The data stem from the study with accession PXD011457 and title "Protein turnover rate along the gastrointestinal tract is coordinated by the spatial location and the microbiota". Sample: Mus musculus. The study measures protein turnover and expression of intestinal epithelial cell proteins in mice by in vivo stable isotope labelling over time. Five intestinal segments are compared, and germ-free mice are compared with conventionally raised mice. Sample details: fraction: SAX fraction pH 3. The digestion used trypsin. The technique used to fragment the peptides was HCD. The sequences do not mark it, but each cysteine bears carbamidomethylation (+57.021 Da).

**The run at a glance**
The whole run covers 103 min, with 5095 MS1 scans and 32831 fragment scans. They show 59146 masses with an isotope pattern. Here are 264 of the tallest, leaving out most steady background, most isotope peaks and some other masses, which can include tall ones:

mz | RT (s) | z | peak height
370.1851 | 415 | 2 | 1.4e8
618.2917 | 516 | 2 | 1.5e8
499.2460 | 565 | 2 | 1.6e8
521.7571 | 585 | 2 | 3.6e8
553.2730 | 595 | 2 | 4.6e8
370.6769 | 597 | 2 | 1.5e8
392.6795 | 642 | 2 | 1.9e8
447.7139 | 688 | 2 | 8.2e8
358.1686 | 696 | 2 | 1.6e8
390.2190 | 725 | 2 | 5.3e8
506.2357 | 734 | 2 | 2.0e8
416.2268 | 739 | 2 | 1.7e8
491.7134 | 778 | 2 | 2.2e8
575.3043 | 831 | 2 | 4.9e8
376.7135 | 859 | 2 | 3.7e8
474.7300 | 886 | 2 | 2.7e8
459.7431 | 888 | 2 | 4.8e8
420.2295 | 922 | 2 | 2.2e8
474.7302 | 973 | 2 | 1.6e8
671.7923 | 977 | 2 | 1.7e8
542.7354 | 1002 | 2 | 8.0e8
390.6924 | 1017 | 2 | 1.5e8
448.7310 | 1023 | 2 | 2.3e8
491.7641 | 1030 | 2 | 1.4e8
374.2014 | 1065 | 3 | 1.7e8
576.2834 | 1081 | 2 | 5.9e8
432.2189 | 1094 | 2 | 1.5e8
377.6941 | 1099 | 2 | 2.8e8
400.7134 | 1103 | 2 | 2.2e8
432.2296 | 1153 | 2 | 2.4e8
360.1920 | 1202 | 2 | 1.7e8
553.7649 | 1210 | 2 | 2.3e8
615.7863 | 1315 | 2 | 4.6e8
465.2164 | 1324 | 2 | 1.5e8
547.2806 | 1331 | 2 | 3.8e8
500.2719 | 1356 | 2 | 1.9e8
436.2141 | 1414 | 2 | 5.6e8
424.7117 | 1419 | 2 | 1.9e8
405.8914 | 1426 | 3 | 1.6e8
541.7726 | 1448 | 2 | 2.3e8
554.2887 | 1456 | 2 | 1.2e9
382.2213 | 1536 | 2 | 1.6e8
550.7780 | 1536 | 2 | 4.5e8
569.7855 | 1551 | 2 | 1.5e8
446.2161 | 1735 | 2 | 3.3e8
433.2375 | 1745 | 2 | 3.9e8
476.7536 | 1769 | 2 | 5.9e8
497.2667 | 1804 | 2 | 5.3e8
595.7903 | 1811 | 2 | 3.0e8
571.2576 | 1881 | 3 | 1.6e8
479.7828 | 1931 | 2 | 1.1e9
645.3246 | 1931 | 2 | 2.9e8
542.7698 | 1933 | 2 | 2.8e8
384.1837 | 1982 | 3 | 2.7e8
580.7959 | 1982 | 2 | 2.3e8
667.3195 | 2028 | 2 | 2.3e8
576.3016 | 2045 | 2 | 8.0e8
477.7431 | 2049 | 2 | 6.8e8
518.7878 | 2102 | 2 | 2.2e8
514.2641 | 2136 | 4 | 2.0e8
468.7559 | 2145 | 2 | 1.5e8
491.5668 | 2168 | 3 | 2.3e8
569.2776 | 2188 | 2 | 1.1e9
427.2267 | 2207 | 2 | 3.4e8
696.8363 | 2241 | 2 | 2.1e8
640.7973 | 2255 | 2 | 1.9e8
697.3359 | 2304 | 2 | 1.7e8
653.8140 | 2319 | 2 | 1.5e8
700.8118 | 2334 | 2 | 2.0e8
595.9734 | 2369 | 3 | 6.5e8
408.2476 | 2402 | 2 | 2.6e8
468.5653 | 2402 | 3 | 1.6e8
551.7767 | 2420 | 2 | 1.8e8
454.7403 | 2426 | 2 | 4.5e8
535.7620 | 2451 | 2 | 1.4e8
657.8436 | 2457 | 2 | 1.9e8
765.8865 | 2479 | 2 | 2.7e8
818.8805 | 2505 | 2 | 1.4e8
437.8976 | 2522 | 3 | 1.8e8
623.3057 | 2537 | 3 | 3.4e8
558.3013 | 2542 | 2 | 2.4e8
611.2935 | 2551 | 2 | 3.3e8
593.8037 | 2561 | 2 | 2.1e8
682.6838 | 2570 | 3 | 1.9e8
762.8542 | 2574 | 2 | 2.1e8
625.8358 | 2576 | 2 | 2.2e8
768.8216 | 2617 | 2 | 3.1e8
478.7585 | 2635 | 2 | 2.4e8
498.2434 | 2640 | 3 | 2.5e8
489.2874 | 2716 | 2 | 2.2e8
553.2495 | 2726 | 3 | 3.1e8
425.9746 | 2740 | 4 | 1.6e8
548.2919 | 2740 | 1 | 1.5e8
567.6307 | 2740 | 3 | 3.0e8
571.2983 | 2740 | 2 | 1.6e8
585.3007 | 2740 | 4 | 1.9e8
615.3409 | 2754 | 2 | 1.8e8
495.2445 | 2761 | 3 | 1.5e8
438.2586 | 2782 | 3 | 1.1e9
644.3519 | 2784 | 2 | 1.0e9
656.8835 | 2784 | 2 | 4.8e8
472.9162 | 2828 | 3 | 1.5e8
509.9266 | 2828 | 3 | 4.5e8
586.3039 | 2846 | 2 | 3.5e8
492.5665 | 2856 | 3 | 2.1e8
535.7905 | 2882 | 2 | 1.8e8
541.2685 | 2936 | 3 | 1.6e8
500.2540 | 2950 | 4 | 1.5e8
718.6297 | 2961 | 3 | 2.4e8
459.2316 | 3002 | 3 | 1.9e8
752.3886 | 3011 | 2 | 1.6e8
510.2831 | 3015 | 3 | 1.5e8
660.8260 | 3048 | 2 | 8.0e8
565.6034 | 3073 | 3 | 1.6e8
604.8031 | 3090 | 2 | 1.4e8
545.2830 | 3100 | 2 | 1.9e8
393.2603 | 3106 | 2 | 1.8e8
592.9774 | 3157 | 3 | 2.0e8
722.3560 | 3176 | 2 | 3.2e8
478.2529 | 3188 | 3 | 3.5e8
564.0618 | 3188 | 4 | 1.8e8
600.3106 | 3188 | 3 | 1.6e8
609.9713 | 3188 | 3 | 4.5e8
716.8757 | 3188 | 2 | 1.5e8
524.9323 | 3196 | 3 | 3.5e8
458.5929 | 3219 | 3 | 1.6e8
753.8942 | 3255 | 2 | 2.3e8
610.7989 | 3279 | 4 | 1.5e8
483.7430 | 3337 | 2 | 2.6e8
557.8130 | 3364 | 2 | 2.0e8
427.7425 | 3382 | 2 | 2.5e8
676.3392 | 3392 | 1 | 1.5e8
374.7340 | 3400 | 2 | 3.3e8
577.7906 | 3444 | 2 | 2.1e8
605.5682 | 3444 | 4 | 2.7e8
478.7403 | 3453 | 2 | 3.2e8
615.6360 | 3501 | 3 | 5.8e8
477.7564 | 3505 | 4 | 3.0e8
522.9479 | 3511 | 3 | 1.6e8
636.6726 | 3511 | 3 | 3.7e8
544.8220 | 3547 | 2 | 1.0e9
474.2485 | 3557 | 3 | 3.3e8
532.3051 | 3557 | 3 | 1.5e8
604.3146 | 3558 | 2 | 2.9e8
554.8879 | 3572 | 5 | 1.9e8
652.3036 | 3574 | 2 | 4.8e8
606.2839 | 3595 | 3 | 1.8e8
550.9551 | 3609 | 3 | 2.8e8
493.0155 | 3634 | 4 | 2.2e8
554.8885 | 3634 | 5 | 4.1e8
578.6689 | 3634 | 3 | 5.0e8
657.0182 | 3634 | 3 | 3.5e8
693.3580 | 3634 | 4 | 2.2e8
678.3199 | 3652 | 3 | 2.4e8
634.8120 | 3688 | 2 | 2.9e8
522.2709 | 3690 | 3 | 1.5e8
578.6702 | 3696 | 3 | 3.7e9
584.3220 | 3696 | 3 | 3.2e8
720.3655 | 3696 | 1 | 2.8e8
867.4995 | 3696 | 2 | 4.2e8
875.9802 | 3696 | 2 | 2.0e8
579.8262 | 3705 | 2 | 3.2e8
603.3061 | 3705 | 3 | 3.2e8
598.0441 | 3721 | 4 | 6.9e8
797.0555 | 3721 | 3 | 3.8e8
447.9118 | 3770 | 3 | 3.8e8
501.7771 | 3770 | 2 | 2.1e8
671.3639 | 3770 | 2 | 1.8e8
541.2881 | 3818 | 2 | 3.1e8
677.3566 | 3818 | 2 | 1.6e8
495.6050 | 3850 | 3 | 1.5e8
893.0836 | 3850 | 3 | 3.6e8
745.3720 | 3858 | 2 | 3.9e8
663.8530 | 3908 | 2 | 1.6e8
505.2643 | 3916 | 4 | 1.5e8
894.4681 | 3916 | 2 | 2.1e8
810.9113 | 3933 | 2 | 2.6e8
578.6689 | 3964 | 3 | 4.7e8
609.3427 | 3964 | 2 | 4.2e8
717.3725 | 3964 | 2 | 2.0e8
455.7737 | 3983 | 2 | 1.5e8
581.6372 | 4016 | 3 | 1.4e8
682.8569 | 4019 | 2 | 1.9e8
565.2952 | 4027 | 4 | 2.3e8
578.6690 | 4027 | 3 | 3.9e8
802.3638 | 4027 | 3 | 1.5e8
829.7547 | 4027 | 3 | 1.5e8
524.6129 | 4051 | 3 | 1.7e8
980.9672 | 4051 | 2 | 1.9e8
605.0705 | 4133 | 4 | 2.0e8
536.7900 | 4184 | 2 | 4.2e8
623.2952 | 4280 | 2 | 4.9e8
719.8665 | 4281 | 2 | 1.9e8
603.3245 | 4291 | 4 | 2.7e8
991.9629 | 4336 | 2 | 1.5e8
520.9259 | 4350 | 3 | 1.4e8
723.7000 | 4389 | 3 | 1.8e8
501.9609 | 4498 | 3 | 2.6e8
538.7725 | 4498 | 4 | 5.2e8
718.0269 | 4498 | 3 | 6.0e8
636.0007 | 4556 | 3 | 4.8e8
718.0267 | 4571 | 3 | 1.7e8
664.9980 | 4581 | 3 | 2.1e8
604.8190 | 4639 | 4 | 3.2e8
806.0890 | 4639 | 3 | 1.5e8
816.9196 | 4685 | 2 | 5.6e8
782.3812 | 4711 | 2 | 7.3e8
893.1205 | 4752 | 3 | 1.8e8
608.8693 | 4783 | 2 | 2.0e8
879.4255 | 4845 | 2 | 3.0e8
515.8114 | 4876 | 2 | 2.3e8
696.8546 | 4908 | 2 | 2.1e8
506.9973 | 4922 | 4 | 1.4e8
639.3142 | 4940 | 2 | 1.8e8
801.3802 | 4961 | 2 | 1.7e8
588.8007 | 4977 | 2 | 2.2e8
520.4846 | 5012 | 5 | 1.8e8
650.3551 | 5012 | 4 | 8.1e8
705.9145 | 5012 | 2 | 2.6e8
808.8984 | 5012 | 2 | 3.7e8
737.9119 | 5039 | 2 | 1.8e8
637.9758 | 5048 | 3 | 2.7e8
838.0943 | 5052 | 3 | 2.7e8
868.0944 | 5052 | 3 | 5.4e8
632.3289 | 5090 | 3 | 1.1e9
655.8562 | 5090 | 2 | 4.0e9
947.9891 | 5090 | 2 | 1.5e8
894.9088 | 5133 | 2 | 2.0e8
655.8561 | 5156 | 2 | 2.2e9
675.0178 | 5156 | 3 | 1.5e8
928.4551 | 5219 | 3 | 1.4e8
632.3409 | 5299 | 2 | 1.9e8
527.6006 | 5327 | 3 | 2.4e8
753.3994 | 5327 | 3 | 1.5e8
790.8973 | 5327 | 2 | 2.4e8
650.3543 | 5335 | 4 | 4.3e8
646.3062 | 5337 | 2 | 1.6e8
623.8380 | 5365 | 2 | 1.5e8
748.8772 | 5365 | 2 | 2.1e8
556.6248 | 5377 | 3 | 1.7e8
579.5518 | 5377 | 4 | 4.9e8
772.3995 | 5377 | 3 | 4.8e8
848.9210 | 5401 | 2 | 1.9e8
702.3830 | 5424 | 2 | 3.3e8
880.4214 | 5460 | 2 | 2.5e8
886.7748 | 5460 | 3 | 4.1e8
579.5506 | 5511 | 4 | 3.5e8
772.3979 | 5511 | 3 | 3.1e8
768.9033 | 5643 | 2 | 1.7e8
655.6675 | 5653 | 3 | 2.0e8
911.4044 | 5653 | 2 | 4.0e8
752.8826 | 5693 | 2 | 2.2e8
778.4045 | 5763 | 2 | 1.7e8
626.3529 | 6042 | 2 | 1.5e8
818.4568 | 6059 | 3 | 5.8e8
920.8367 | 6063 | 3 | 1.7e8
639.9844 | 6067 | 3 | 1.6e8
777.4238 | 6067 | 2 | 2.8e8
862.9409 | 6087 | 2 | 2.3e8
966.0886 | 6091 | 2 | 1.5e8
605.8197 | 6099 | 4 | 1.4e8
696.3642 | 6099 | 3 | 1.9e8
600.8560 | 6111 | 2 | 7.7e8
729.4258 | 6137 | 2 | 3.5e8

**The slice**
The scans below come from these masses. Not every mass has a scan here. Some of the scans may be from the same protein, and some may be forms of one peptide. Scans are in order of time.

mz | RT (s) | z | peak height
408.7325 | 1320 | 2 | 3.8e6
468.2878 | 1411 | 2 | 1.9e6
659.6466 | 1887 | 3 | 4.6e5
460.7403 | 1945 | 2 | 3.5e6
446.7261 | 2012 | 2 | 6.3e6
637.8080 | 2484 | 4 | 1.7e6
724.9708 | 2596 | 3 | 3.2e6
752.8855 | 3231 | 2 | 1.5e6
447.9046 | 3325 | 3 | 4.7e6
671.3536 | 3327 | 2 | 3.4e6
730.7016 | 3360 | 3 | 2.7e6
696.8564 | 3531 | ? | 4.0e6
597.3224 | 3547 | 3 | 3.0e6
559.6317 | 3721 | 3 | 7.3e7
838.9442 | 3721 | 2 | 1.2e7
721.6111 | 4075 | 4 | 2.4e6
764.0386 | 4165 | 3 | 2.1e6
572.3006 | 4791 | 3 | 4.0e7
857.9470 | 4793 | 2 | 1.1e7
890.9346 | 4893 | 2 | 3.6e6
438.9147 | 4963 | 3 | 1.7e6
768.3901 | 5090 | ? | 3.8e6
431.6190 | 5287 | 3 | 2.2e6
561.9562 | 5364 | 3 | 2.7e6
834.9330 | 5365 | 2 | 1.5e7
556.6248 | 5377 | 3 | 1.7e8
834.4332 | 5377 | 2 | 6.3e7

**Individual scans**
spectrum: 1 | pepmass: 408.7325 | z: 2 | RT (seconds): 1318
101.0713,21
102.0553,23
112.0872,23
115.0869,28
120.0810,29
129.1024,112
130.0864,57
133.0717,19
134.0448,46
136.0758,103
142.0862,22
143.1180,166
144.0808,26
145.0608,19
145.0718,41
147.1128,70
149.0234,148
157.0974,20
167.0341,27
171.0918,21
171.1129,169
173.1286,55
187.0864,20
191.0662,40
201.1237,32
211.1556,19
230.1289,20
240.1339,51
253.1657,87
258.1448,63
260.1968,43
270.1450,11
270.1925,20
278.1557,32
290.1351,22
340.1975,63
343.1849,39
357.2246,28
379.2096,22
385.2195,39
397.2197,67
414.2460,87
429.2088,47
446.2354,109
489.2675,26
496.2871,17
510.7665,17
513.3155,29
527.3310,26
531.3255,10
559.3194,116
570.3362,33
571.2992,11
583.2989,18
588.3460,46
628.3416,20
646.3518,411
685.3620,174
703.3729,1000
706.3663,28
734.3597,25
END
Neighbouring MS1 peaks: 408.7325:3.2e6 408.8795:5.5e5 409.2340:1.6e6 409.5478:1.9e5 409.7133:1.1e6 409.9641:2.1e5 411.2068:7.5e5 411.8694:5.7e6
Peptide candidates:
1. LGSLRVGD (prob. 0.99)
From: Mitochondrial amidoxime reducing component 2 (Mtarc2, Q922Q1)
Peak identities:
mz,ion
134.04,y1+
191.07,y2+
290.14,y3+
446.24,y4+
559.32,y5+
646.35,y6+
703.37,y7+
171.11,b2+
258.14,b3+
527.33,b5+
429.21,y4-NH3+
628.34,y6-H2O+
685.36,y7-H2O+
343.18,y7-H2O++
240.13,b3-H2O+
143.12,a2+
129.10,int VG-CO
145.06,int GS
157.10,int VG
173.13,int SL-CO
201.12,int SL
270.19,int LR
357.22,int SLR
414.25,int GSLR
112.09,imm R-NH3

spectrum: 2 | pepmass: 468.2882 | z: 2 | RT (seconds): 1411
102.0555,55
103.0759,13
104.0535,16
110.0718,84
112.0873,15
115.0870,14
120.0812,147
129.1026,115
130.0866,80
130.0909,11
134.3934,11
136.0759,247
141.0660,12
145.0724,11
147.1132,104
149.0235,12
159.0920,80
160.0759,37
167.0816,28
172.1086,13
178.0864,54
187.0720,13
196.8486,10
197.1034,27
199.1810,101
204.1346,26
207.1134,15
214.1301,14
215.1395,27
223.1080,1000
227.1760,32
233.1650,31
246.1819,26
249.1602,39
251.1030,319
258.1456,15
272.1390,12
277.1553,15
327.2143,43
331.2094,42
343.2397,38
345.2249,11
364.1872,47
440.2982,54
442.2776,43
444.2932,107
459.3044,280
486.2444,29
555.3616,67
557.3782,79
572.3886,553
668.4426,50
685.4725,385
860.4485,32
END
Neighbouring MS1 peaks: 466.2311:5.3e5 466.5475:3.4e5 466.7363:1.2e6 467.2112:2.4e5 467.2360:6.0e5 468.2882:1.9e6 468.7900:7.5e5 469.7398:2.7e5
Peptide candidates:
1. SYILGRVK (prob. 0.99)
From: Cytochrome P450 2C55 (Cyp2c55, Q9D816)
Peak identities:
mz,ion
147.11,y1+
246.18,y2+
459.30,y4+
572.39,y5+
685.47,y6+
343.24,y6++
251.10,b2+
364.19,b3+
129.10,y1-H2O+
130.09,y1-NH3+
442.28,y4-NH3+
555.36,y5-NH3+
668.44,y6-NH3+
223.11,a2+
199.18,int IL-CO
214.13,int GR
227.18,int IL
249.16,int YI-CO
277.16,int YI
327.21,int LGR
440.30,int ILGR
112.09,imm R-NH3
136.08,imm Y

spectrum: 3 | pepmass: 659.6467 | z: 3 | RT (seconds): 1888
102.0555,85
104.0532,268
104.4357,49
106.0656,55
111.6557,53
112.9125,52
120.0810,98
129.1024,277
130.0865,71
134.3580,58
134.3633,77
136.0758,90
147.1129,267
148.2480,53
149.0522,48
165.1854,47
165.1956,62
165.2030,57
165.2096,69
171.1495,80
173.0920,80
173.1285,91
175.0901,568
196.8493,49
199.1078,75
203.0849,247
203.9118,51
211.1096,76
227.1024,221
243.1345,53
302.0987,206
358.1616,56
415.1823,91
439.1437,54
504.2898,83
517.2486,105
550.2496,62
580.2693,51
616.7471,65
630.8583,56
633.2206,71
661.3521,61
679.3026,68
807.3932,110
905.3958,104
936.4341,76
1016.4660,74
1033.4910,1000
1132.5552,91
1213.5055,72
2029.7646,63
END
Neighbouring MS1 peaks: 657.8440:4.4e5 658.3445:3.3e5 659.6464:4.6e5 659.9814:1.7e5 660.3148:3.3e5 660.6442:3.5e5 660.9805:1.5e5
Peptide candidates:
1. MAEGDELVVPETSDNSRK (prob. 0.90)
From: Serine/threonine-protein kinase MRCK alpha (Cdc42bpa, Q3UU96)
Peak identities:
mz,ion
147.11,y1+
504.29,y4+
807.39,y7+
936.43,y8+
1033.49,y9+
517.25,y9++
1132.56,y10+
203.08,b2+
633.22,b6+
129.10,y1-H2O+
130.09,y1-NH3+
1016.47,y9-NH3+
175.09,a2+
199.11,int PE-CO
227.10,int PE
243.13,int EL
302.10,int EGD
358.16,int DEL
415.18,int GDEL
102.06,imm E
104.05,imm M

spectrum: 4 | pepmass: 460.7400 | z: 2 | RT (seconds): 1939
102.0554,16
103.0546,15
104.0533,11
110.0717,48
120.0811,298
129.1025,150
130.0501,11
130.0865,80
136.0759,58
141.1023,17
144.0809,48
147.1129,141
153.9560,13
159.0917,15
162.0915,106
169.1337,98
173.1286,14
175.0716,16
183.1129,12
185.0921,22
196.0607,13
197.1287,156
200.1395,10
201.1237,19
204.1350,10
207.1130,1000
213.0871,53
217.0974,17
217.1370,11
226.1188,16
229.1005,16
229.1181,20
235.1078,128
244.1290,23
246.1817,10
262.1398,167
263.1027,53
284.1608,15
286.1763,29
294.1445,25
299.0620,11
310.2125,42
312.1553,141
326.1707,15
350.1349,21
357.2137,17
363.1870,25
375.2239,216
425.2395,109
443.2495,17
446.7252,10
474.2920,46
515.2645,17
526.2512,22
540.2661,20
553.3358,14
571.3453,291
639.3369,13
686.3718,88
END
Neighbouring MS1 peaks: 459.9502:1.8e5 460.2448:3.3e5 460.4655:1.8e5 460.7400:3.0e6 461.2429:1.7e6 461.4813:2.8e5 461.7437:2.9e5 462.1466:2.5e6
Peptide candidates:
1. SFDPVLDK (prob. 0.99)
From: Ubiquinone biosynthesis O-methyltransferase, mitochondrial (Coq3, Q8BMS4)
Peak identities:
mz,ion
147.11,y1+
262.14,y2+
375.22,y3+
474.29,y4+
571.35,y5+
286.18,y5++
686.37,y6+
235.11,b2+
350.13,b3+
129.10,y1-H2O+
130.09,y1-NH3+
244.13,y2-H2O+
357.21,y3-H2O+
553.34,y5-H2O+
217.10,b2-H2O+
207.11,a2+
169.13,int PV-CO
185.09,int DP-CO
197.13,int PV
201.12,int LD-CO
213.09,int DP
229.12,int LD
263.10,int FD
310.21,int PVL
312.16,int DPV
425.24,int DPVL
120.08,imm F

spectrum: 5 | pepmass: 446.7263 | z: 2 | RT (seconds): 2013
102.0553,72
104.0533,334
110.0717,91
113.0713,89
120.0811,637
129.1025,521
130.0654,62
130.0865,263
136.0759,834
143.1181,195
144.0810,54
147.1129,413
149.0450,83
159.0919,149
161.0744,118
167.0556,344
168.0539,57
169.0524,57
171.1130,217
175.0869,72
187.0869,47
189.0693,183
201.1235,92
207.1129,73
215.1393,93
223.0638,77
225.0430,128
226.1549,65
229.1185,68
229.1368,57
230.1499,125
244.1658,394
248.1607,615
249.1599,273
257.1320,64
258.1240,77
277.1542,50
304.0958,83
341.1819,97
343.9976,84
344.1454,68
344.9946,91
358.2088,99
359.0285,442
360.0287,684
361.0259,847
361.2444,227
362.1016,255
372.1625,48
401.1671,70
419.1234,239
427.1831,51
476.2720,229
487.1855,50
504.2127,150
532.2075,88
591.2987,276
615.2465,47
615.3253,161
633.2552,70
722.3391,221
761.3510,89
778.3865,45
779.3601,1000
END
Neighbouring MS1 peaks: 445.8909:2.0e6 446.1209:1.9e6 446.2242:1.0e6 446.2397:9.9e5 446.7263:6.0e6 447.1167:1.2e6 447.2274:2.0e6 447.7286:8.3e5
Peptide candidates:
1. LGMDDLTK (prob. 0.99)
From: Sister chromatid cohesion protein PDS5 homolog B (Pds5b, Q4VA53)
Peak identities:
mz,ion
147.11,y1+
248.16,y2+
361.24,y3+
476.27,y4+
591.30,y5+
722.34,y6+
779.36,y7+
171.11,b2+
532.21,b5+
129.10,y1-H2O+
130.09,y1-NH3+
230.15,y2-H2O+
761.35,y7-H2O+
143.12,a2+
504.21,a5+
304.10,int GMD
344.15,int DDL
362.10,int MDD
419.12,int GMDD
104.05,imm M

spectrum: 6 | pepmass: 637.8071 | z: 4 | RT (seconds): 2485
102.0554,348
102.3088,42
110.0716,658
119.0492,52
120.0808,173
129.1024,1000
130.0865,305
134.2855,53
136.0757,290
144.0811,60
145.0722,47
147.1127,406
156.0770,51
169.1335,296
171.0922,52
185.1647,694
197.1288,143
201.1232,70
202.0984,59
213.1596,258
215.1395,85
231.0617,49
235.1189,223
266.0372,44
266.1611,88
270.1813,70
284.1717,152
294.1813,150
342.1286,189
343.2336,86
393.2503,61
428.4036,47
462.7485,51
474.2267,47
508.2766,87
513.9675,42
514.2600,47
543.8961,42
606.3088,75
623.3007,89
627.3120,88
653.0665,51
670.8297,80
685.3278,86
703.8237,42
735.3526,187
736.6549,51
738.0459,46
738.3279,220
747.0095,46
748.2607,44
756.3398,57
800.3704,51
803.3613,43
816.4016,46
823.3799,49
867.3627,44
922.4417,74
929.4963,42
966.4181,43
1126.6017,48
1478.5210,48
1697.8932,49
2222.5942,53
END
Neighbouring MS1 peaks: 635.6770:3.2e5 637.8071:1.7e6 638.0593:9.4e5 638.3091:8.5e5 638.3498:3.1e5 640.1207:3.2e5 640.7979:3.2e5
Peptide candidates:
1. LVPPVVDDDEEEERQIGNTEHK (prob. 0.90)
From: Sister chromatid cohesion protein PDS5 homolog B (Pds5b, Q4VA53)
Peak identities:
mz,ion
147.11,y1+
284.17,y2+
514.26,y4+
685.33,y6+
606.31,y10++
670.83,y11++
735.35,y12++
747.01,y19+++
213.16,b2+
129.10,y1-H2O+
130.09,y1-NH3+
266.16,y2-H2O+
803.36,b14-NH3++
185.16,a2+
294.18,int VPP
393.25,int VPPV
508.28,int PPVVD
623.30,int PPVVDD
102.06,imm E
110.07,imm H

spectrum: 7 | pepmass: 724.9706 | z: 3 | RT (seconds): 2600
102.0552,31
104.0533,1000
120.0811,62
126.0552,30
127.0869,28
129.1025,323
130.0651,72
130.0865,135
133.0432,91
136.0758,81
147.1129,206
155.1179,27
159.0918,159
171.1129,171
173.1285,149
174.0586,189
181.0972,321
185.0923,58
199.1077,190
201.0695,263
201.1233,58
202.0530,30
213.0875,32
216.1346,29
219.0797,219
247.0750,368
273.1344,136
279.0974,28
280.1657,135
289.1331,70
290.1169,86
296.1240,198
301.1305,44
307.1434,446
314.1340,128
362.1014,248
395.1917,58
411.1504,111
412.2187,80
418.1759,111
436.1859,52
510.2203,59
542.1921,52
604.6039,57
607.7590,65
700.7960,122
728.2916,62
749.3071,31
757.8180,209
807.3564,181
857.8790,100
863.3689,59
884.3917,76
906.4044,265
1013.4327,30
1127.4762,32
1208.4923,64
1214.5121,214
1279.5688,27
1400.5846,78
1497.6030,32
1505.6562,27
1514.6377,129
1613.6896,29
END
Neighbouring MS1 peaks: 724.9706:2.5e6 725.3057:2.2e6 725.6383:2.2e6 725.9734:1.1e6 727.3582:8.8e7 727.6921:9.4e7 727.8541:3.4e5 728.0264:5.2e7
Peptide candidates:
1. MDDPTVNWSNERYEECK (prob. 0.99)
From: Eukaryotic peptide chain release factor GTP-binding subunit ERF3A (Gspt1, Q8R050)
Peak identities:
mz,ion
147.11,y1+
307.14,y2+
436.19,y3+
728.29,y5+
884.39,y6+
1013.43,y7+
1127.48,y8+
1214.51,y9+
607.76,y9++
1400.58,y10+
700.80,y10++
1514.64,y11+
757.82,y11++
1613.69,y12+
807.36,y12++
857.88,y13++
906.40,y14++
604.60,y14+++
247.08,b2+
362.10,b3+
129.10,y1-H2O+
130.09,y1-NH3+
289.13,y2-H2O+
290.12,y2-NH3+
418.18,y3-H2O+
1497.60,y11-NH3+
749.31,y11-NH3++
542.19,b5-H2O+
219.08,a2+
171.11,int PT-CO
173.13,int TV-CO
181.10,int PT-H2O
185.09,int DP-CO
199.11,int PT
201.12,int TV
213.09,int DP
273.13,int NW-CO
296.12,int DPT-H2O
301.13,int NW
314.13,int DPT
412.22,int PTVN
102.06,imm E
104.05,imm M
133.04,imm C(cam)
136.08,imm Y
159.09,imm W

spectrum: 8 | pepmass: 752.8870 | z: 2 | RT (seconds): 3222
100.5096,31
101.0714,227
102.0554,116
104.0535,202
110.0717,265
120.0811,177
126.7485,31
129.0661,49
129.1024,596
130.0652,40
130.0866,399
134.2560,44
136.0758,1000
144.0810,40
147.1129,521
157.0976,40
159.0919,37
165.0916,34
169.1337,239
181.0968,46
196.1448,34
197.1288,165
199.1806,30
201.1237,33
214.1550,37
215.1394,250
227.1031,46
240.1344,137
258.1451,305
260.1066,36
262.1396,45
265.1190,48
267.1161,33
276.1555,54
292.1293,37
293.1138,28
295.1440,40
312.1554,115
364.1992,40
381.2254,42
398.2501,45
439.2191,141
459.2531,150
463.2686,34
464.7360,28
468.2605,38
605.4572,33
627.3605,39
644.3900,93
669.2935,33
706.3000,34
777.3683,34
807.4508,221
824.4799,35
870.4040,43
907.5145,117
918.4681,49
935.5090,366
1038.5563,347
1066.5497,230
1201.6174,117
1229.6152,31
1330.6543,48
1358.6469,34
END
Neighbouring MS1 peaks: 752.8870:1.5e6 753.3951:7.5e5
Peptide candidates:
1. QLRVFYQMYEK (prob. 0.99)
From: Isoleucine--tRNA ligase, mitochondrial (Iars2, Q8BIJ6)
Peak identities:
mz,ion
147.11,y1+
276.16,y2+
439.22,y3+
398.25,b3+
644.39,b5+
807.45,b6+
935.51,b7+
468.26,b7++
1066.55,b8+
1229.62,b9+
1358.65,b10+
129.10,y1-H2O+
130.09,y1-NH3+
258.15,y2-H2O+
381.23,b3-NH3+
627.36,b5-NH3+
459.25,b7-H2O++
101.07,a1+
214.16,a2+
907.51,a7+
1038.56,a8+
1201.62,a9+
1330.65,a10+
260.11,int QM
265.12,int YE-CO
292.13,int YQ
293.11,int YE
102.06,imm E
104.05,imm M
120.08,imm F
136.08,imm Y

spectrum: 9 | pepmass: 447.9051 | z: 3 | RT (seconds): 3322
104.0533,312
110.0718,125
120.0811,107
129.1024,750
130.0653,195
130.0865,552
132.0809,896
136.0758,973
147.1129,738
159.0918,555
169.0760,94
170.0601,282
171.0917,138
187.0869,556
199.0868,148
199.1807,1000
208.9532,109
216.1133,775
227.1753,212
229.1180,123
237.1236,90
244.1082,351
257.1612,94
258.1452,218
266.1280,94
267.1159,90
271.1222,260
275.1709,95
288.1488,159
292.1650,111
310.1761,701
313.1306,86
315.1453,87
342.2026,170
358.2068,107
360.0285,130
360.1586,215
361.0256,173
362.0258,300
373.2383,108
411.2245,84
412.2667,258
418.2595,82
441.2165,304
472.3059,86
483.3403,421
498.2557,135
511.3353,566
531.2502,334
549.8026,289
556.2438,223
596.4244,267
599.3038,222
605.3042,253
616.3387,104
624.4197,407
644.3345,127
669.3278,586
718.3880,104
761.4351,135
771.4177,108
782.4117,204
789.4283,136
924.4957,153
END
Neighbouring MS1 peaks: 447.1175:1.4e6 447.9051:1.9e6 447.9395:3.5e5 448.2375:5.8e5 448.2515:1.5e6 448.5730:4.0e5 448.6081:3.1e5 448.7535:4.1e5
Peptide candidates:
1. GWMRIVTSTYK (prob. 0.99)
From: Cathepsin Z (Ctsz, Q9WUU7)
Peak identities:
mz,ion
147.11,y1+
310.18,y2+
411.22,y3+
498.26,y4+
599.30,y5+
549.80,y9++
244.11,b2+
531.25,b4+
266.13,b4++
644.33,b5+
129.10,y1-H2O+
130.09,y1-NH3+
292.17,y2-H2O+
216.11,a2+
616.34,a5+
104.05,imm M
136.08,imm Y
159.09,imm W

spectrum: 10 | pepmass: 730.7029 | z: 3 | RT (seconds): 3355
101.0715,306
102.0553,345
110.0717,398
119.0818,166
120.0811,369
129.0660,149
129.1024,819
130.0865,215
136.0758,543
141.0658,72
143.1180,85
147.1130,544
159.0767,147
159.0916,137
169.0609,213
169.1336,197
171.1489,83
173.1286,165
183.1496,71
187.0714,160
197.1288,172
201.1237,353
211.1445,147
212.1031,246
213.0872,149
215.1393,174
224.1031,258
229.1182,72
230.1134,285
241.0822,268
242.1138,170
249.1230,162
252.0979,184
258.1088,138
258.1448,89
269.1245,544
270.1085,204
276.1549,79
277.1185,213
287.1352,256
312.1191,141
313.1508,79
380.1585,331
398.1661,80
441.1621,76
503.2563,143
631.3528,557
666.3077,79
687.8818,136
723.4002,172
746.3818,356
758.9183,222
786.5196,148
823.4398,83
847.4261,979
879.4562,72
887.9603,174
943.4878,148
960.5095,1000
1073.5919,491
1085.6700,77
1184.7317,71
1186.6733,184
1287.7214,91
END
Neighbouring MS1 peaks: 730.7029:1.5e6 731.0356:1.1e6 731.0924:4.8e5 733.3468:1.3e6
Peptide candidates:
1. EGTQEEAASTLLLTDAQREK (prob. 0.99)
From: GH3 domain-containing protein (Ghdc, Q99J23)
Peak identities:
mz,ion
147.11,y1+
276.15,y2+
631.35,y5+
746.38,y6+
847.43,y7+
960.51,y8+
1073.59,y9+
1186.67,y10+
1287.72,y11+
687.88,y12++
723.40,y13++
758.92,y14++
823.44,y15++
887.96,y16++
187.07,b2+
129.10,y1-H2O+
130.09,y1-NH3+
258.14,y2-H2O+
943.49,y8-NH3+
879.46,y16-NH3++
169.06,b2-H2O+
270.11,b3-H2O+
398.17,b4-H2O+
102.06,a1+
159.08,a2+
197.13,int TL-H2O
212.10,int TQ-H2O
215.14,int TL
230.11,int TQ
258.11,int QE
269.12,int GTQ-H2O
287.14,int GTQ
101.07,imm Q

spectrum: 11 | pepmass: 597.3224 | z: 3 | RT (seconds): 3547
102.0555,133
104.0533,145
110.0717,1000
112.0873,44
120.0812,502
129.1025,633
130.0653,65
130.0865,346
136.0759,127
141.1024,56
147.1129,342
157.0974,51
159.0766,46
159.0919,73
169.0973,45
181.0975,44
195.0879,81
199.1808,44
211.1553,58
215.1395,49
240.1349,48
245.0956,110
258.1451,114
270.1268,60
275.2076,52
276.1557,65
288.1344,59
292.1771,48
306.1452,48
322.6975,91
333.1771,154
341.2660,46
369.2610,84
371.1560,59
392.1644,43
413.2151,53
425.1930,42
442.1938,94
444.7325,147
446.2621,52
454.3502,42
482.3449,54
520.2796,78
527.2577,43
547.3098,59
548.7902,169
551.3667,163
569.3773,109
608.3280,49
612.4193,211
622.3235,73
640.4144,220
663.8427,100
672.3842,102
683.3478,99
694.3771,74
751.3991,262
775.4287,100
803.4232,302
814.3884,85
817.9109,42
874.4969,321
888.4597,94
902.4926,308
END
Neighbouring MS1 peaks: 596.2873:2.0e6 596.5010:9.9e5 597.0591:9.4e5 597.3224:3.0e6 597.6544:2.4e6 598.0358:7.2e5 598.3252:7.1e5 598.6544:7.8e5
Peptide candidates:
1. APFRTVMVHGFTLGEK (prob. 0.90)
From: Isoleucine--tRNA ligase, mitochondrial (Iars2, Q8BIJ6)
Peak identities:
mz,ion
147.11,y1+
276.16,y2+
333.18,y3+
446.26,y4+
547.31,y5+
694.38,y6+
751.40,y7+
888.46,y8+
444.73,y8++
169.10,b2+
672.38,b6+
803.42,b7+
902.49,b8+
520.28,b9++
548.79,b10++
622.32,b11++
129.10,y1-H2O+
130.09,y1-NH3+
258.15,y2-H2O+
663.84,b12-H2O++
141.10,a2+
775.43,a7+
874.50,a8+
195.09,int HG
215.14,int TL
288.13,int GFT-H2O
306.15,int GFT
102.06,imm E
104.05,imm M
110.07,imm H
112.09,imm R-NH3
120.08,imm F

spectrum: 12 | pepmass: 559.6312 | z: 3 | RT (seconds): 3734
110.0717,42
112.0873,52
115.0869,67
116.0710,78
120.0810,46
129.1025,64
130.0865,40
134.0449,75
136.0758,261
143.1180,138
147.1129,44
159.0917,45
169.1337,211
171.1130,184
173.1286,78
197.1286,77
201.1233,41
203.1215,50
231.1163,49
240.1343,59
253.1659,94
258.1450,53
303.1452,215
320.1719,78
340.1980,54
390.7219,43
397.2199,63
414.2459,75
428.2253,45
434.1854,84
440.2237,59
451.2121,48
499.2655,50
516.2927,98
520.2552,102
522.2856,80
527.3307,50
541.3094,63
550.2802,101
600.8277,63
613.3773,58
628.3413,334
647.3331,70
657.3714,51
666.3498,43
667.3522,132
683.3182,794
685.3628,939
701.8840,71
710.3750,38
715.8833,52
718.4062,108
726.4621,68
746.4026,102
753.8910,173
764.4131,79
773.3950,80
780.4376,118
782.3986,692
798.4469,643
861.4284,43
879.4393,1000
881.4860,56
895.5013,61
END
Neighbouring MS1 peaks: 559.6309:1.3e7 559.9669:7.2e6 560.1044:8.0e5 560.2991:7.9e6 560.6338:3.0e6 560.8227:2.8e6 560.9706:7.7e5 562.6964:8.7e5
Against scan 1, this peptide measures about 860.42 Da heavier. Shared peaks include scan 1's b2+, b3+, b5+ and y1+.
Peptide candidates:
1. LGSLRVGDPVYRMVD (prob. 0.99)
From: Mitochondrial amidoxime reducing component 2 (Mtarc2, Q922Q1)
Peak identities:
mz,ion
134.04,y1+
520.26,y4+
683.32,y5+
879.44,y7+
440.22,y7++
710.38,y12++
753.89,y13++
171.11,b2+
258.15,b3+
527.33,b5+
798.45,b8+
895.50,b9+
657.37,b12++
861.43,y7-H2O+
773.40,y14-H2O++
240.13,b3-H2O+
780.44,b8-H2O+
390.72,b8-H2O++
143.12,a2+
169.13,int PV-CO
173.13,int SL-CO
197.13,int PV
201.12,int SL
203.12,int MV-CO
231.12,int MV
320.17,int YR
414.25,int GSLR
428.23,int RVGD
451.21,int YRM
516.29,int PVYR
550.28,int VYRM
647.33,int PVYRM
746.40,int PVYRMV
112.09,imm R-NH3
136.08,imm Y

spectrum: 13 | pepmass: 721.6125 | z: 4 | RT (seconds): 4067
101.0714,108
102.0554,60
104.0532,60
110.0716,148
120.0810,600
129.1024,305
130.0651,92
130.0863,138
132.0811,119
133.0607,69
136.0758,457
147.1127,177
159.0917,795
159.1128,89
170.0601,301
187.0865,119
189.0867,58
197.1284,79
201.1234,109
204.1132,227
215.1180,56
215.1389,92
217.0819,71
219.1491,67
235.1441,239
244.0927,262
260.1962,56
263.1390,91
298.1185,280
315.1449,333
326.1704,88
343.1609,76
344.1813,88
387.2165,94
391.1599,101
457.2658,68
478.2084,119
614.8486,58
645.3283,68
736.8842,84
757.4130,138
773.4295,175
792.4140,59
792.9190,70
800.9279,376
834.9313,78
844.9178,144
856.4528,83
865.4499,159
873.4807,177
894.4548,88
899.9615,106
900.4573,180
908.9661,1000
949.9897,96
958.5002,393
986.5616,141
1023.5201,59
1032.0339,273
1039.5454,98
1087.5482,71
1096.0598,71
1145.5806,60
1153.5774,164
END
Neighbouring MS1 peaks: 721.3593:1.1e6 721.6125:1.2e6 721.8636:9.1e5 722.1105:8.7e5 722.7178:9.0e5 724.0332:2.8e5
Peptide candidates:
1. WQYVDQFVSESGGVRGGLGSPGNRTTK at M+1 (prob. 0.90)
From: Harmonin (Ush1c, Q9ES64)
Peak identities:
mz,ion
147.11,y1+
773.43,y7+
387.22,y7++
757.41,y16++
800.93,y17++
865.45,y18++
908.97,y19++
958.50,y20++
1032.03,y21++
1096.06,y22++
1153.58,y23++
315.14,b2+
478.21,b3+
129.10,y1-H2O+
130.09,y1-NH3+
900.46,y9-NH3+
792.41,y17-NH3++
856.45,y18-H2O++
899.96,y19-H2O++
949.99,y20-NH3++
1023.52,y21-NH3++
1087.55,y22-NH3++
298.12,b2-NH3+
189.09,int SE-CO
217.08,int SE
235.14,int YV-CO
244.09,int DQ
263.14,int YV
343.16,int VDQ
391.16,int DQF
101.07,imm Q
102.06,imm E
120.08,imm F
136.08,imm Y
159.09,imm W
792.92,y17-NH3++ isotope

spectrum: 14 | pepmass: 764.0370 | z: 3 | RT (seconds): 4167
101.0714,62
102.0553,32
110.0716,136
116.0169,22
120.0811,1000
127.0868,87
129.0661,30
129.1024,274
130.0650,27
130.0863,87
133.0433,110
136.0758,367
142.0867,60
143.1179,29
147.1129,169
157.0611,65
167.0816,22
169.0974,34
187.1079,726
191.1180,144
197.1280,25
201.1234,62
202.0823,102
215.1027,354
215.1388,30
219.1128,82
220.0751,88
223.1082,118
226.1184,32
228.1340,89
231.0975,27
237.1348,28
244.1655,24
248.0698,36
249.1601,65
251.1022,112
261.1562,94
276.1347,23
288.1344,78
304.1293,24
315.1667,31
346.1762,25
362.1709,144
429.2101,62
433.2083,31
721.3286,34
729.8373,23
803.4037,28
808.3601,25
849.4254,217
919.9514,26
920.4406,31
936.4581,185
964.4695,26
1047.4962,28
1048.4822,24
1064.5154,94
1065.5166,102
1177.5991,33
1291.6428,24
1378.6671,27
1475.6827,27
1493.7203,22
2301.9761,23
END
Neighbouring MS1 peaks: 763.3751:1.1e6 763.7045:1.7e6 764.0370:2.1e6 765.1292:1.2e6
Peptide candidates:
1. DVFASYLNSNIQSPSMRSSGK at M+2 (prob. 0.85)
2. DVFASYLN[+0.9840]SNIQSPSMRSSGK at M+1 (prob. 0.10)
From: Zinc finger CCHC domain-containing protein 8 (Zcchc8, Q9CYA6)
Peak identities for the leading candidate:
mz,ion
147.11,y1+
849.43,y8+
936.46,y9+
1064.52,y10+
1177.60,y11+
1291.64,y12+
1378.67,y13+
803.40,y15++
215.10,b2+
362.17,b3+
433.21,b4+
129.10,y1-H2O+
130.09,y1-NH3+
1047.50,y10-NH3+
1475.68,y14-NH3+
187.11,a2+
191.12,int FA-CO
202.08,int NS
219.11,int FA
223.11,int SY-CO
228.13,int LN
251.10,int SY
315.17,int LNS
429.21,int LNSN
101.07,imm Q
120.08,imm F
136.08,imm Y
1065.52,y10+ isotope

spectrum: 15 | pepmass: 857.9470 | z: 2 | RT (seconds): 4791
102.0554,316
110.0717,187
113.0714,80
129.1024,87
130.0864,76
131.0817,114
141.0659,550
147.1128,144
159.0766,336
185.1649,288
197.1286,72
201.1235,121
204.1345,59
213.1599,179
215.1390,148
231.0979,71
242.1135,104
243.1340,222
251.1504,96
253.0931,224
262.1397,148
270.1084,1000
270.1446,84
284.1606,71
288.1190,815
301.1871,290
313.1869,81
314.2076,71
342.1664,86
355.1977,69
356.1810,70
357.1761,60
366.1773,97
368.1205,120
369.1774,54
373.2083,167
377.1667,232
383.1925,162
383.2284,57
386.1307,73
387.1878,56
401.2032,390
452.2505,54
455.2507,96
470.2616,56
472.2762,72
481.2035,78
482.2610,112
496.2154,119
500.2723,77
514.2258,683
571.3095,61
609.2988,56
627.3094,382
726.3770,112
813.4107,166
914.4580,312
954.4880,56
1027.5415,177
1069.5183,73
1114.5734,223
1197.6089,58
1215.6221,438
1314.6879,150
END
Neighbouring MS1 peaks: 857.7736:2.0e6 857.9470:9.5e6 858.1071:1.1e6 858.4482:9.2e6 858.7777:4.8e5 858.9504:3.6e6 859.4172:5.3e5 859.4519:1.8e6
Peptide candidates:
1. GTELVTSLTSVLHDDK (prob. 0.99)
From: Cytochrome P450 2C55 (Cyp2c55, Q9D816)
Peak identities:
mz,ion
147.11,y1+
262.14,y2+
377.17,y3+
514.23,y4+
627.31,y5+
726.38,y6+
813.41,y7+
914.46,y8+
1027.54,y9+
1114.57,y10+
1215.62,y11+
1314.69,y12+
159.08,b2+
288.12,b3+
401.20,b4+
500.27,b5+
129.10,y1-H2O+
130.09,y1-NH3+
496.22,y4-H2O+
609.30,y5-H2O+
1197.61,y11-H2O+
141.07,b2-H2O+
270.11,b3-H2O+
383.19,b4-H2O+
482.26,b5-H2O+
131.08,a2+
373.21,a4+
472.28,a5+
185.16,int LV-CO
197.13,int LT-H2O
201.12,int VT
213.16,int LV
215.14,int LT
231.10,int TE
243.13,int EL
251.15,int LH
253.09,int HD
314.21,int LVT
366.18,int LHD
368.12,int HDD
481.20,int LHDD
102.06,imm E
110.07,imm H

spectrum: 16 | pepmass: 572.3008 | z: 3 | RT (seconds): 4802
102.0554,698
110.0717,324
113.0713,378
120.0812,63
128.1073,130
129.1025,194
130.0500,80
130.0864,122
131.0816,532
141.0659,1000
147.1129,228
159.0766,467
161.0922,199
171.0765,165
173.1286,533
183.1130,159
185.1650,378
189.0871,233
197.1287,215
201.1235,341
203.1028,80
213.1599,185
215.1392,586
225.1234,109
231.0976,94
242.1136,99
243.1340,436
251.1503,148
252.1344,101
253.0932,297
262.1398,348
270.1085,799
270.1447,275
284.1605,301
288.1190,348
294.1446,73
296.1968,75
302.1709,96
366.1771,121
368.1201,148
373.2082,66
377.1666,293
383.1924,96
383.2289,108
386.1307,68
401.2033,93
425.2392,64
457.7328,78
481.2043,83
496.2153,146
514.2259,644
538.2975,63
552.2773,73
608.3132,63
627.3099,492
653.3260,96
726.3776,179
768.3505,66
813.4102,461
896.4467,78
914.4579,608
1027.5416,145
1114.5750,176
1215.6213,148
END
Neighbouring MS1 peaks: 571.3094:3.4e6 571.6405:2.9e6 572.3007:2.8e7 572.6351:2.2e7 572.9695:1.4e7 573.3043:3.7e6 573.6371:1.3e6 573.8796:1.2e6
The same neutral mass as scan 15, in a different charge state and at about the same time. The peaks in common include scan 15's y4+, y5+, y6+, y7+, y8+, y9+, y10+ and y11+.
Peptide candidates:
1. GTELVTSLTSVLHDDK (prob. 0.99)
From: Cytochrome P450 2C55 (Cyp2c55, Q9D816)
Peak identities:
mz,ion
147.11,y1+
262.14,y2+
377.17,y3+
189.09,y3++
514.23,y4+
627.31,y5+
726.38,y6+
813.41,y7+
914.46,y8+
457.73,y8++
1027.54,y9+
1114.58,y10+
1215.62,y11+
608.31,y11++
159.08,b2+
288.12,b3+
401.20,b4+
129.10,y1-H2O+
130.09,y1-NH3+
496.22,y4-H2O+
896.45,y8-H2O+
141.07,b2-H2O+
270.11,b3-H2O+
383.19,b4-H2O+
131.08,a2+
373.21,a4+
173.13,int VT-CO
183.11,int VT-H2O
185.17,int LV-CO
197.13,int LT-H2O
201.12,int VT
203.10,int TE-CO
213.16,int LV
215.14,int LT
225.12,int EL-H2O
231.10,int TE
243.13,int EL
251.15,int LH
253.09,int HD
284.16,int TSL-H2O
302.17,int TSL
366.18,int LHD
368.12,int HDD
481.20,int LHDD
102.06,imm E
110.07,imm H

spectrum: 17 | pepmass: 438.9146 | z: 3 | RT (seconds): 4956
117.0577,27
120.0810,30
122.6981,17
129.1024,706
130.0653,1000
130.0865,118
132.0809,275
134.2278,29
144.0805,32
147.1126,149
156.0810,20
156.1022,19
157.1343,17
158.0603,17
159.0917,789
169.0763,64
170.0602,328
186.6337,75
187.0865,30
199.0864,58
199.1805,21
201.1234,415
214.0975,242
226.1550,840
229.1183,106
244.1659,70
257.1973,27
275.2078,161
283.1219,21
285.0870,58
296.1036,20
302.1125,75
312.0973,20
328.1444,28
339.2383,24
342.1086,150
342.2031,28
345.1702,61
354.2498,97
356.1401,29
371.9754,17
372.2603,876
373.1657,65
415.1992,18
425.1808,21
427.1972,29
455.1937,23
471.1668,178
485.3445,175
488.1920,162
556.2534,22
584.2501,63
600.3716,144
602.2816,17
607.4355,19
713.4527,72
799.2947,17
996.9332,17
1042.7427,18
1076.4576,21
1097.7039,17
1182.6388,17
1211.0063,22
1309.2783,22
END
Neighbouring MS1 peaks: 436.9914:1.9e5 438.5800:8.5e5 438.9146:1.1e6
Peptide candidates:
1. WWDIIDIPKK at M+1 (prob. 0.90)
Peak identities:
mz,ion
147.11,y1+
275.21,y2+
372.26,y3+
186.63,y3++
485.34,y4+
600.37,y5+
713.45,y6+
373.17,b2+
488.19,b3+
129.10,y1-H2O+
130.09,y1-NH3+
257.20,y2-H2O+
354.25,y3-H2O+
345.17,a2+
339.24,int IPK
342.20,int DII
415.20,int WDI
159.09,imm W

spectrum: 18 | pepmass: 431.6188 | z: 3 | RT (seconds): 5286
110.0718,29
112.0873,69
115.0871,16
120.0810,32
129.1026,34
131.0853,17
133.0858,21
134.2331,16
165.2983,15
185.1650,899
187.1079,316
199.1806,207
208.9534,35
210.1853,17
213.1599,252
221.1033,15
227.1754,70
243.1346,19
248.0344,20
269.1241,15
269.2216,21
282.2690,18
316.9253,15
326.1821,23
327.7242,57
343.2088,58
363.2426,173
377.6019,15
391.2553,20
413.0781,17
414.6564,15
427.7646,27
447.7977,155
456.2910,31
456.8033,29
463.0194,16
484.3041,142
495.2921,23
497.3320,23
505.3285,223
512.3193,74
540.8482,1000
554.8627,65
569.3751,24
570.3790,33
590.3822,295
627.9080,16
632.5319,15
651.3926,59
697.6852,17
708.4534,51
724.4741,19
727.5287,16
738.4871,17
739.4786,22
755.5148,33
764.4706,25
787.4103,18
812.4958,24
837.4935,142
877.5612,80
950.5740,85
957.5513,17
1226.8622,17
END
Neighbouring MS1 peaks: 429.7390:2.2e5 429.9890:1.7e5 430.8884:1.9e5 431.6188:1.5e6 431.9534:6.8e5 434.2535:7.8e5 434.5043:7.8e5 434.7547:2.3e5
Peptide candidates:
1. LVLLERLLRPA (prob. 0.99)
From: Dol-P-Man:Man(7)GlcNAc(2)-PP-Dol alpha-1,6-mannosyltransferase (Alg12, Q8VDB2)
Peak identities:
mz,ion
187.11,y2+
343.21,y3+
456.29,y4+
569.38,y5+
363.24,y6++
427.76,y7++
484.30,y8++
540.85,y9++
590.38,y10++
213.16,b2+
724.47,b6+
326.18,y3-NH3+
708.45,y6-NH3+
837.49,y7-NH3+
950.57,y8-NH3+
185.17,a2+
199.18,int LL-CO
227.18,int LL
243.13,int LE
512.32,int LLER
112.09,imm R-NH3

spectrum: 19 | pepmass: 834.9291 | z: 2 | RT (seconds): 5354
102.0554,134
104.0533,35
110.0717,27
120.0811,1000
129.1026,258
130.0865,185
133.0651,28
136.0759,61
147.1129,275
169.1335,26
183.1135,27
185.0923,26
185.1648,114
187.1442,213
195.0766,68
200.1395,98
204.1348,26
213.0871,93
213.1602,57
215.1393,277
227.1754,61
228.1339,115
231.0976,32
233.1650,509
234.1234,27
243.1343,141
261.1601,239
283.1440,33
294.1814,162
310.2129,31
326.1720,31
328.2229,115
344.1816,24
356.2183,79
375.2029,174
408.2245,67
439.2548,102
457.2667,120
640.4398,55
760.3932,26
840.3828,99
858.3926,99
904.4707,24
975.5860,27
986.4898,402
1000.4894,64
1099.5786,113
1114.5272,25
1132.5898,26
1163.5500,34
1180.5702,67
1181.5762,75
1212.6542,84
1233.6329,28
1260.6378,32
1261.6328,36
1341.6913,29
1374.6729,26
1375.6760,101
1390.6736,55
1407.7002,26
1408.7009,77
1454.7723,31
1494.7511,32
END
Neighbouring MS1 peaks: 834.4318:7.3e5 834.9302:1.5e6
Peptide candidates:
1. FLNLMERLNENFK at M+1 (prob. 0.70)
2. FLNLMERLN[+0.9840]ENFK (prob. 0.20)
From: Cytochrome P450 2C55 (Cyp2c55, Q9D816)
Peak identities for the leading candidate:
mz,ion
147.11,y1+
294.18,y2+
408.22,y3+
1180.57,y9+
1407.70,y11+
261.16,b2+
375.20,b3+
904.47,b7+
1260.64,b10+
1374.67,b11+
129.10,y1-H2O+
130.09,y1-NH3+
1163.55,y9-NH3+
1390.67,y11-NH3+
233.17,a2+
200.14,int LN-CO
228.13,int LN
102.06,imm E
104.05,imm M
120.08,imm F
1181.58,y9+ isotope
1261.63,b10+ isotope
1375.68,b11+ isotope
1408.70,y11+ isotope

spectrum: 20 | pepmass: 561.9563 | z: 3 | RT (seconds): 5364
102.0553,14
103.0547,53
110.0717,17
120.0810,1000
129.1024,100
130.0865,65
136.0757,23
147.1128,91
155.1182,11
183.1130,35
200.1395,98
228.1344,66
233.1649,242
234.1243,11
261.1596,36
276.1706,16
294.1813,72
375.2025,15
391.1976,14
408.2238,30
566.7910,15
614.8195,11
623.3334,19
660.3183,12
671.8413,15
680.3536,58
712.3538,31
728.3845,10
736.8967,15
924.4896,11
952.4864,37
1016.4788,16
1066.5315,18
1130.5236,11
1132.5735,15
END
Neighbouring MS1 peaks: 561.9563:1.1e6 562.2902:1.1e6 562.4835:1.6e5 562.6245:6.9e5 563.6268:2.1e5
Peptide candidates:
1. FLNLM[+15.9949]ERLNENFK (prob. 0.90)
From: Cytochrome P450 2C55 (Cyp2c55, Q9D816)
Peak identities:
mz,ion
147.11,y1+
294.18,y2+
408.22,y3+
712.35,y11++
261.16,b2+
375.20,b3+
129.10,y1-H2O+
130.09,y1-NH3+
276.17,y2-H2O+
391.20,y3-NH3+
1132.57,y9-CH4SO+
680.35,y11-CH4SO++
233.16,a2+
200.14,int LN-CO
228.13,int LN
102.06,imm E
120.08,imm F

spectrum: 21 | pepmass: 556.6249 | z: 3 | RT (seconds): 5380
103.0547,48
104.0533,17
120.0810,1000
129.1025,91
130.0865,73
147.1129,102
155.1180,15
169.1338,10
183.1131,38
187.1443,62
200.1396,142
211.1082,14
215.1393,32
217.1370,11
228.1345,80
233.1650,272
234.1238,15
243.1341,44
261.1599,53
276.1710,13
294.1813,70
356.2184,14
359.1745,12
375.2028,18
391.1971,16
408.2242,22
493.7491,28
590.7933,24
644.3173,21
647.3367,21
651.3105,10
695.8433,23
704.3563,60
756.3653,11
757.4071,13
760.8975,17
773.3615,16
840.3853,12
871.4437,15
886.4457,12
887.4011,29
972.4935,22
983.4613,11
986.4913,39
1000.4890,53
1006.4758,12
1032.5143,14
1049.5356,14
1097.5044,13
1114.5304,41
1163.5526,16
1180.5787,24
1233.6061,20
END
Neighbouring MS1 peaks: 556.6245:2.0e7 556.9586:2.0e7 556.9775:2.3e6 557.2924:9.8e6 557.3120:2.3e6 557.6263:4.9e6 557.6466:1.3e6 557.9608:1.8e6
Relative to scan 20, this peptide measures about 15.99 Da lighter. The peaks in common include that scan's b2+, b3+, y1+, y2+ and y3+. Shifted by that mass, divided by the ion's charge: that scan's y11++ to 704.36.
Peptide candidates:
1. FLNLMERLNENFK (prob. 0.99)
From: Cytochrome P450 2C55 (Cyp2c55, Q9D816)
Peak identities:
mz,ion
147.11,y1+
294.18,y2+
408.22,y3+
651.31,y5+
1049.54,y8+
1180.58,y9+
590.79,y9++
647.34,y10++
704.36,y11++
760.90,y12++
261.16,b2+
375.20,b3+
129.10,y1-H2O+
130.09,y1-NH3+
276.17,y2-H2O+
391.20,y3-NH3+
1032.51,y8-NH3+
1163.55,y9-NH3+
695.84,y11-NH3++
233.17,a2+
200.14,int LN-CO
228.13,int LN
359.17,int NLM
104.05,imm M
120.08,imm F

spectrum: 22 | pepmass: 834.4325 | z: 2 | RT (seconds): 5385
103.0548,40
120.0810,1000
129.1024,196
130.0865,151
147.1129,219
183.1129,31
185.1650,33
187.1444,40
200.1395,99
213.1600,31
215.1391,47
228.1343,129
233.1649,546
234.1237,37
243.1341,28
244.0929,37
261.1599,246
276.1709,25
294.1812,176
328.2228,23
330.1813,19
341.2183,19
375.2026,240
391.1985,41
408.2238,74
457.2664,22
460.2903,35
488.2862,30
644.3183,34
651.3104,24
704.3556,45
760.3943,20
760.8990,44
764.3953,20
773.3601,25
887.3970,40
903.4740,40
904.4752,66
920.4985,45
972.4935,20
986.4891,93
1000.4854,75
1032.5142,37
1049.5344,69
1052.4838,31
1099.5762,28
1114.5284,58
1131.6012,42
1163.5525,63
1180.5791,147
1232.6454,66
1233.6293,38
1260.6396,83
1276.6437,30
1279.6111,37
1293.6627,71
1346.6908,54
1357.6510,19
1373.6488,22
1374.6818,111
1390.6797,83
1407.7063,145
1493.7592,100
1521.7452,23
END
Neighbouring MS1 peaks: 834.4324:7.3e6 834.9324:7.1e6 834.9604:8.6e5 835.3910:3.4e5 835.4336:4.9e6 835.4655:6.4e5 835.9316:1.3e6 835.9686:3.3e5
The same neutral mass as scan 21, in a different charge state and at about the same time. The peaks in common include that scan's y1+, y2+, y3+, y5+, y8+, y9+, y11++ and y12++.
Peptide candidates:
1. FLNLMERLNENFK (prob. 0.99)
From: Cytochrome P450 2C55 (Cyp2c55, Q9D816)
Peak identities:
mz,ion
147.11,y1+
294.18,y2+
408.22,y3+
651.31,y5+
764.40,y6+
920.50,y7+
1049.53,y8+
1180.58,y9+
1293.66,y10+
1407.71,y11+
704.36,y11++
760.90,y12++
261.16,b2+
375.20,b3+
488.29,b4+
904.48,b7+
1131.60,b9+
1260.64,b10+
1374.68,b11+
1521.75,b12+
129.10,y1-H2O+
130.09,y1-NH3+
276.17,y2-H2O+
391.20,y3-NH3+
903.47,y7-NH3+
1032.51,y8-NH3+
1163.55,y9-NH3+
1276.64,y10-NH3+
1390.68,y11-NH3+
1357.65,b11-NH3+
233.16,a2+
460.29,a4+
1232.65,a10+
1346.69,a11+
1493.76,a12+
200.14,int LN-CO
228.13,int LN
244.09,int NE
341.22,int LNL
120.08,imm F

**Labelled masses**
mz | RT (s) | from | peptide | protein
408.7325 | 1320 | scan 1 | LGSLRVGD | Mtarc2
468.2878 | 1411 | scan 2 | SYILGRVK | Cyp2c55
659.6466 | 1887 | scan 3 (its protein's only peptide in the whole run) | MAEGDELVVPETSDNSRK | Cdc42bpa (rests on one peptide)
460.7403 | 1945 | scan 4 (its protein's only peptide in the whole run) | SFDPVLDK | Coq3 (rests on one peptide)
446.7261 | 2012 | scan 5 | LGMDDLTK | Pds5b
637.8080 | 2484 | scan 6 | LVPPVVDDDEEEERQIGNTEHK | Pds5b
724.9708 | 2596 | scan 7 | MDDPTVNWSNERYEECK | Gspt1
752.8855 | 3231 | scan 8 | QLRVFYQMYEK | Iars2
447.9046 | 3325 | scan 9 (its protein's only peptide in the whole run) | GWMRIVTSTYK | Ctsz (rests on one peptide)
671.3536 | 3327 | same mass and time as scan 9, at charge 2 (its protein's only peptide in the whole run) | GWMRIVTSTYK | Ctsz (rests on one peptide)
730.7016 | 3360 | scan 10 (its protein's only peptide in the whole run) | EGTQEEAASTLLLTDAQREK | Ghdc (rests on one peptide)
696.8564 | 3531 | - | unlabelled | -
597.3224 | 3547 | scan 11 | APFRTVMVHGFTLGEK | Iars2
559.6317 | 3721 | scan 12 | LGSLRVGDPVYRMVD | Mtarc2
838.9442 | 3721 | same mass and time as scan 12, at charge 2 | LGSLRVGDPVYRMVD | Mtarc2
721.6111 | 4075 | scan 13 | WQYVDQFVSESGGVRGGLGSPGNRTTK at M+1 | Ush1c
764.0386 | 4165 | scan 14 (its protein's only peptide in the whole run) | DVFASYLNSNIQSPSMRSSGK at M+2 | Zcchc8 (rests on one peptide)
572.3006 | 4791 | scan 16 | GTELVTSLTSVLHDDK | Cyp2c55
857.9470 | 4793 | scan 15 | GTELVTSLTSVLHDDK | Cyp2c55
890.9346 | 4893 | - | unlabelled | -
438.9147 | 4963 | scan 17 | WWDIIDIPKK at M+1 | -
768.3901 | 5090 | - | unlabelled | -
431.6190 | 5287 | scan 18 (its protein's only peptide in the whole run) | LVLLERLLRPA | Alg12 (rests on one peptide)
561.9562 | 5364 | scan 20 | FLNLM[+15.9949]ERLNENFK | Cyp2c55
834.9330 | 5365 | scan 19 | FLNLMERLNENFK at M+1 (uncertain) | Cyp2c55
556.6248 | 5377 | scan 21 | FLNLMERLNENFK | Cyp2c55
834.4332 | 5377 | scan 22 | FLNLMERLNENFK | Cyp2c55

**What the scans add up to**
- Scans 1 and 12: 2 peptides of Mitochondrial amidoxime reducing component 2 (Mtarc2, Q922Q1). These scans cover residues 324-338 of its 338 residues.
- Scans 2, 15, 16, 19, 20, 21 and 22: 3 peptides of Cytochrome P450 2C55 (Cyp2c55, Q9D816). These scans cover residues 194-206, 242-249 and 384-399 of its 490 residues.
- Scans 5 and 6: 2 peptides of Sister chromatid cohesion protein PDS5 homolog B (Pds5b, Q4VA53). These scans cover residues 1227-1234 and 1317-1338 of its 1446 residues.
- Scans 8 and 11: 2 peptides of Isoleucine--tRNA ligase, mitochondrial (Iars2, Q8BIJ6). These scans cover residues 223-233 and 646-661 of its 1012 residues.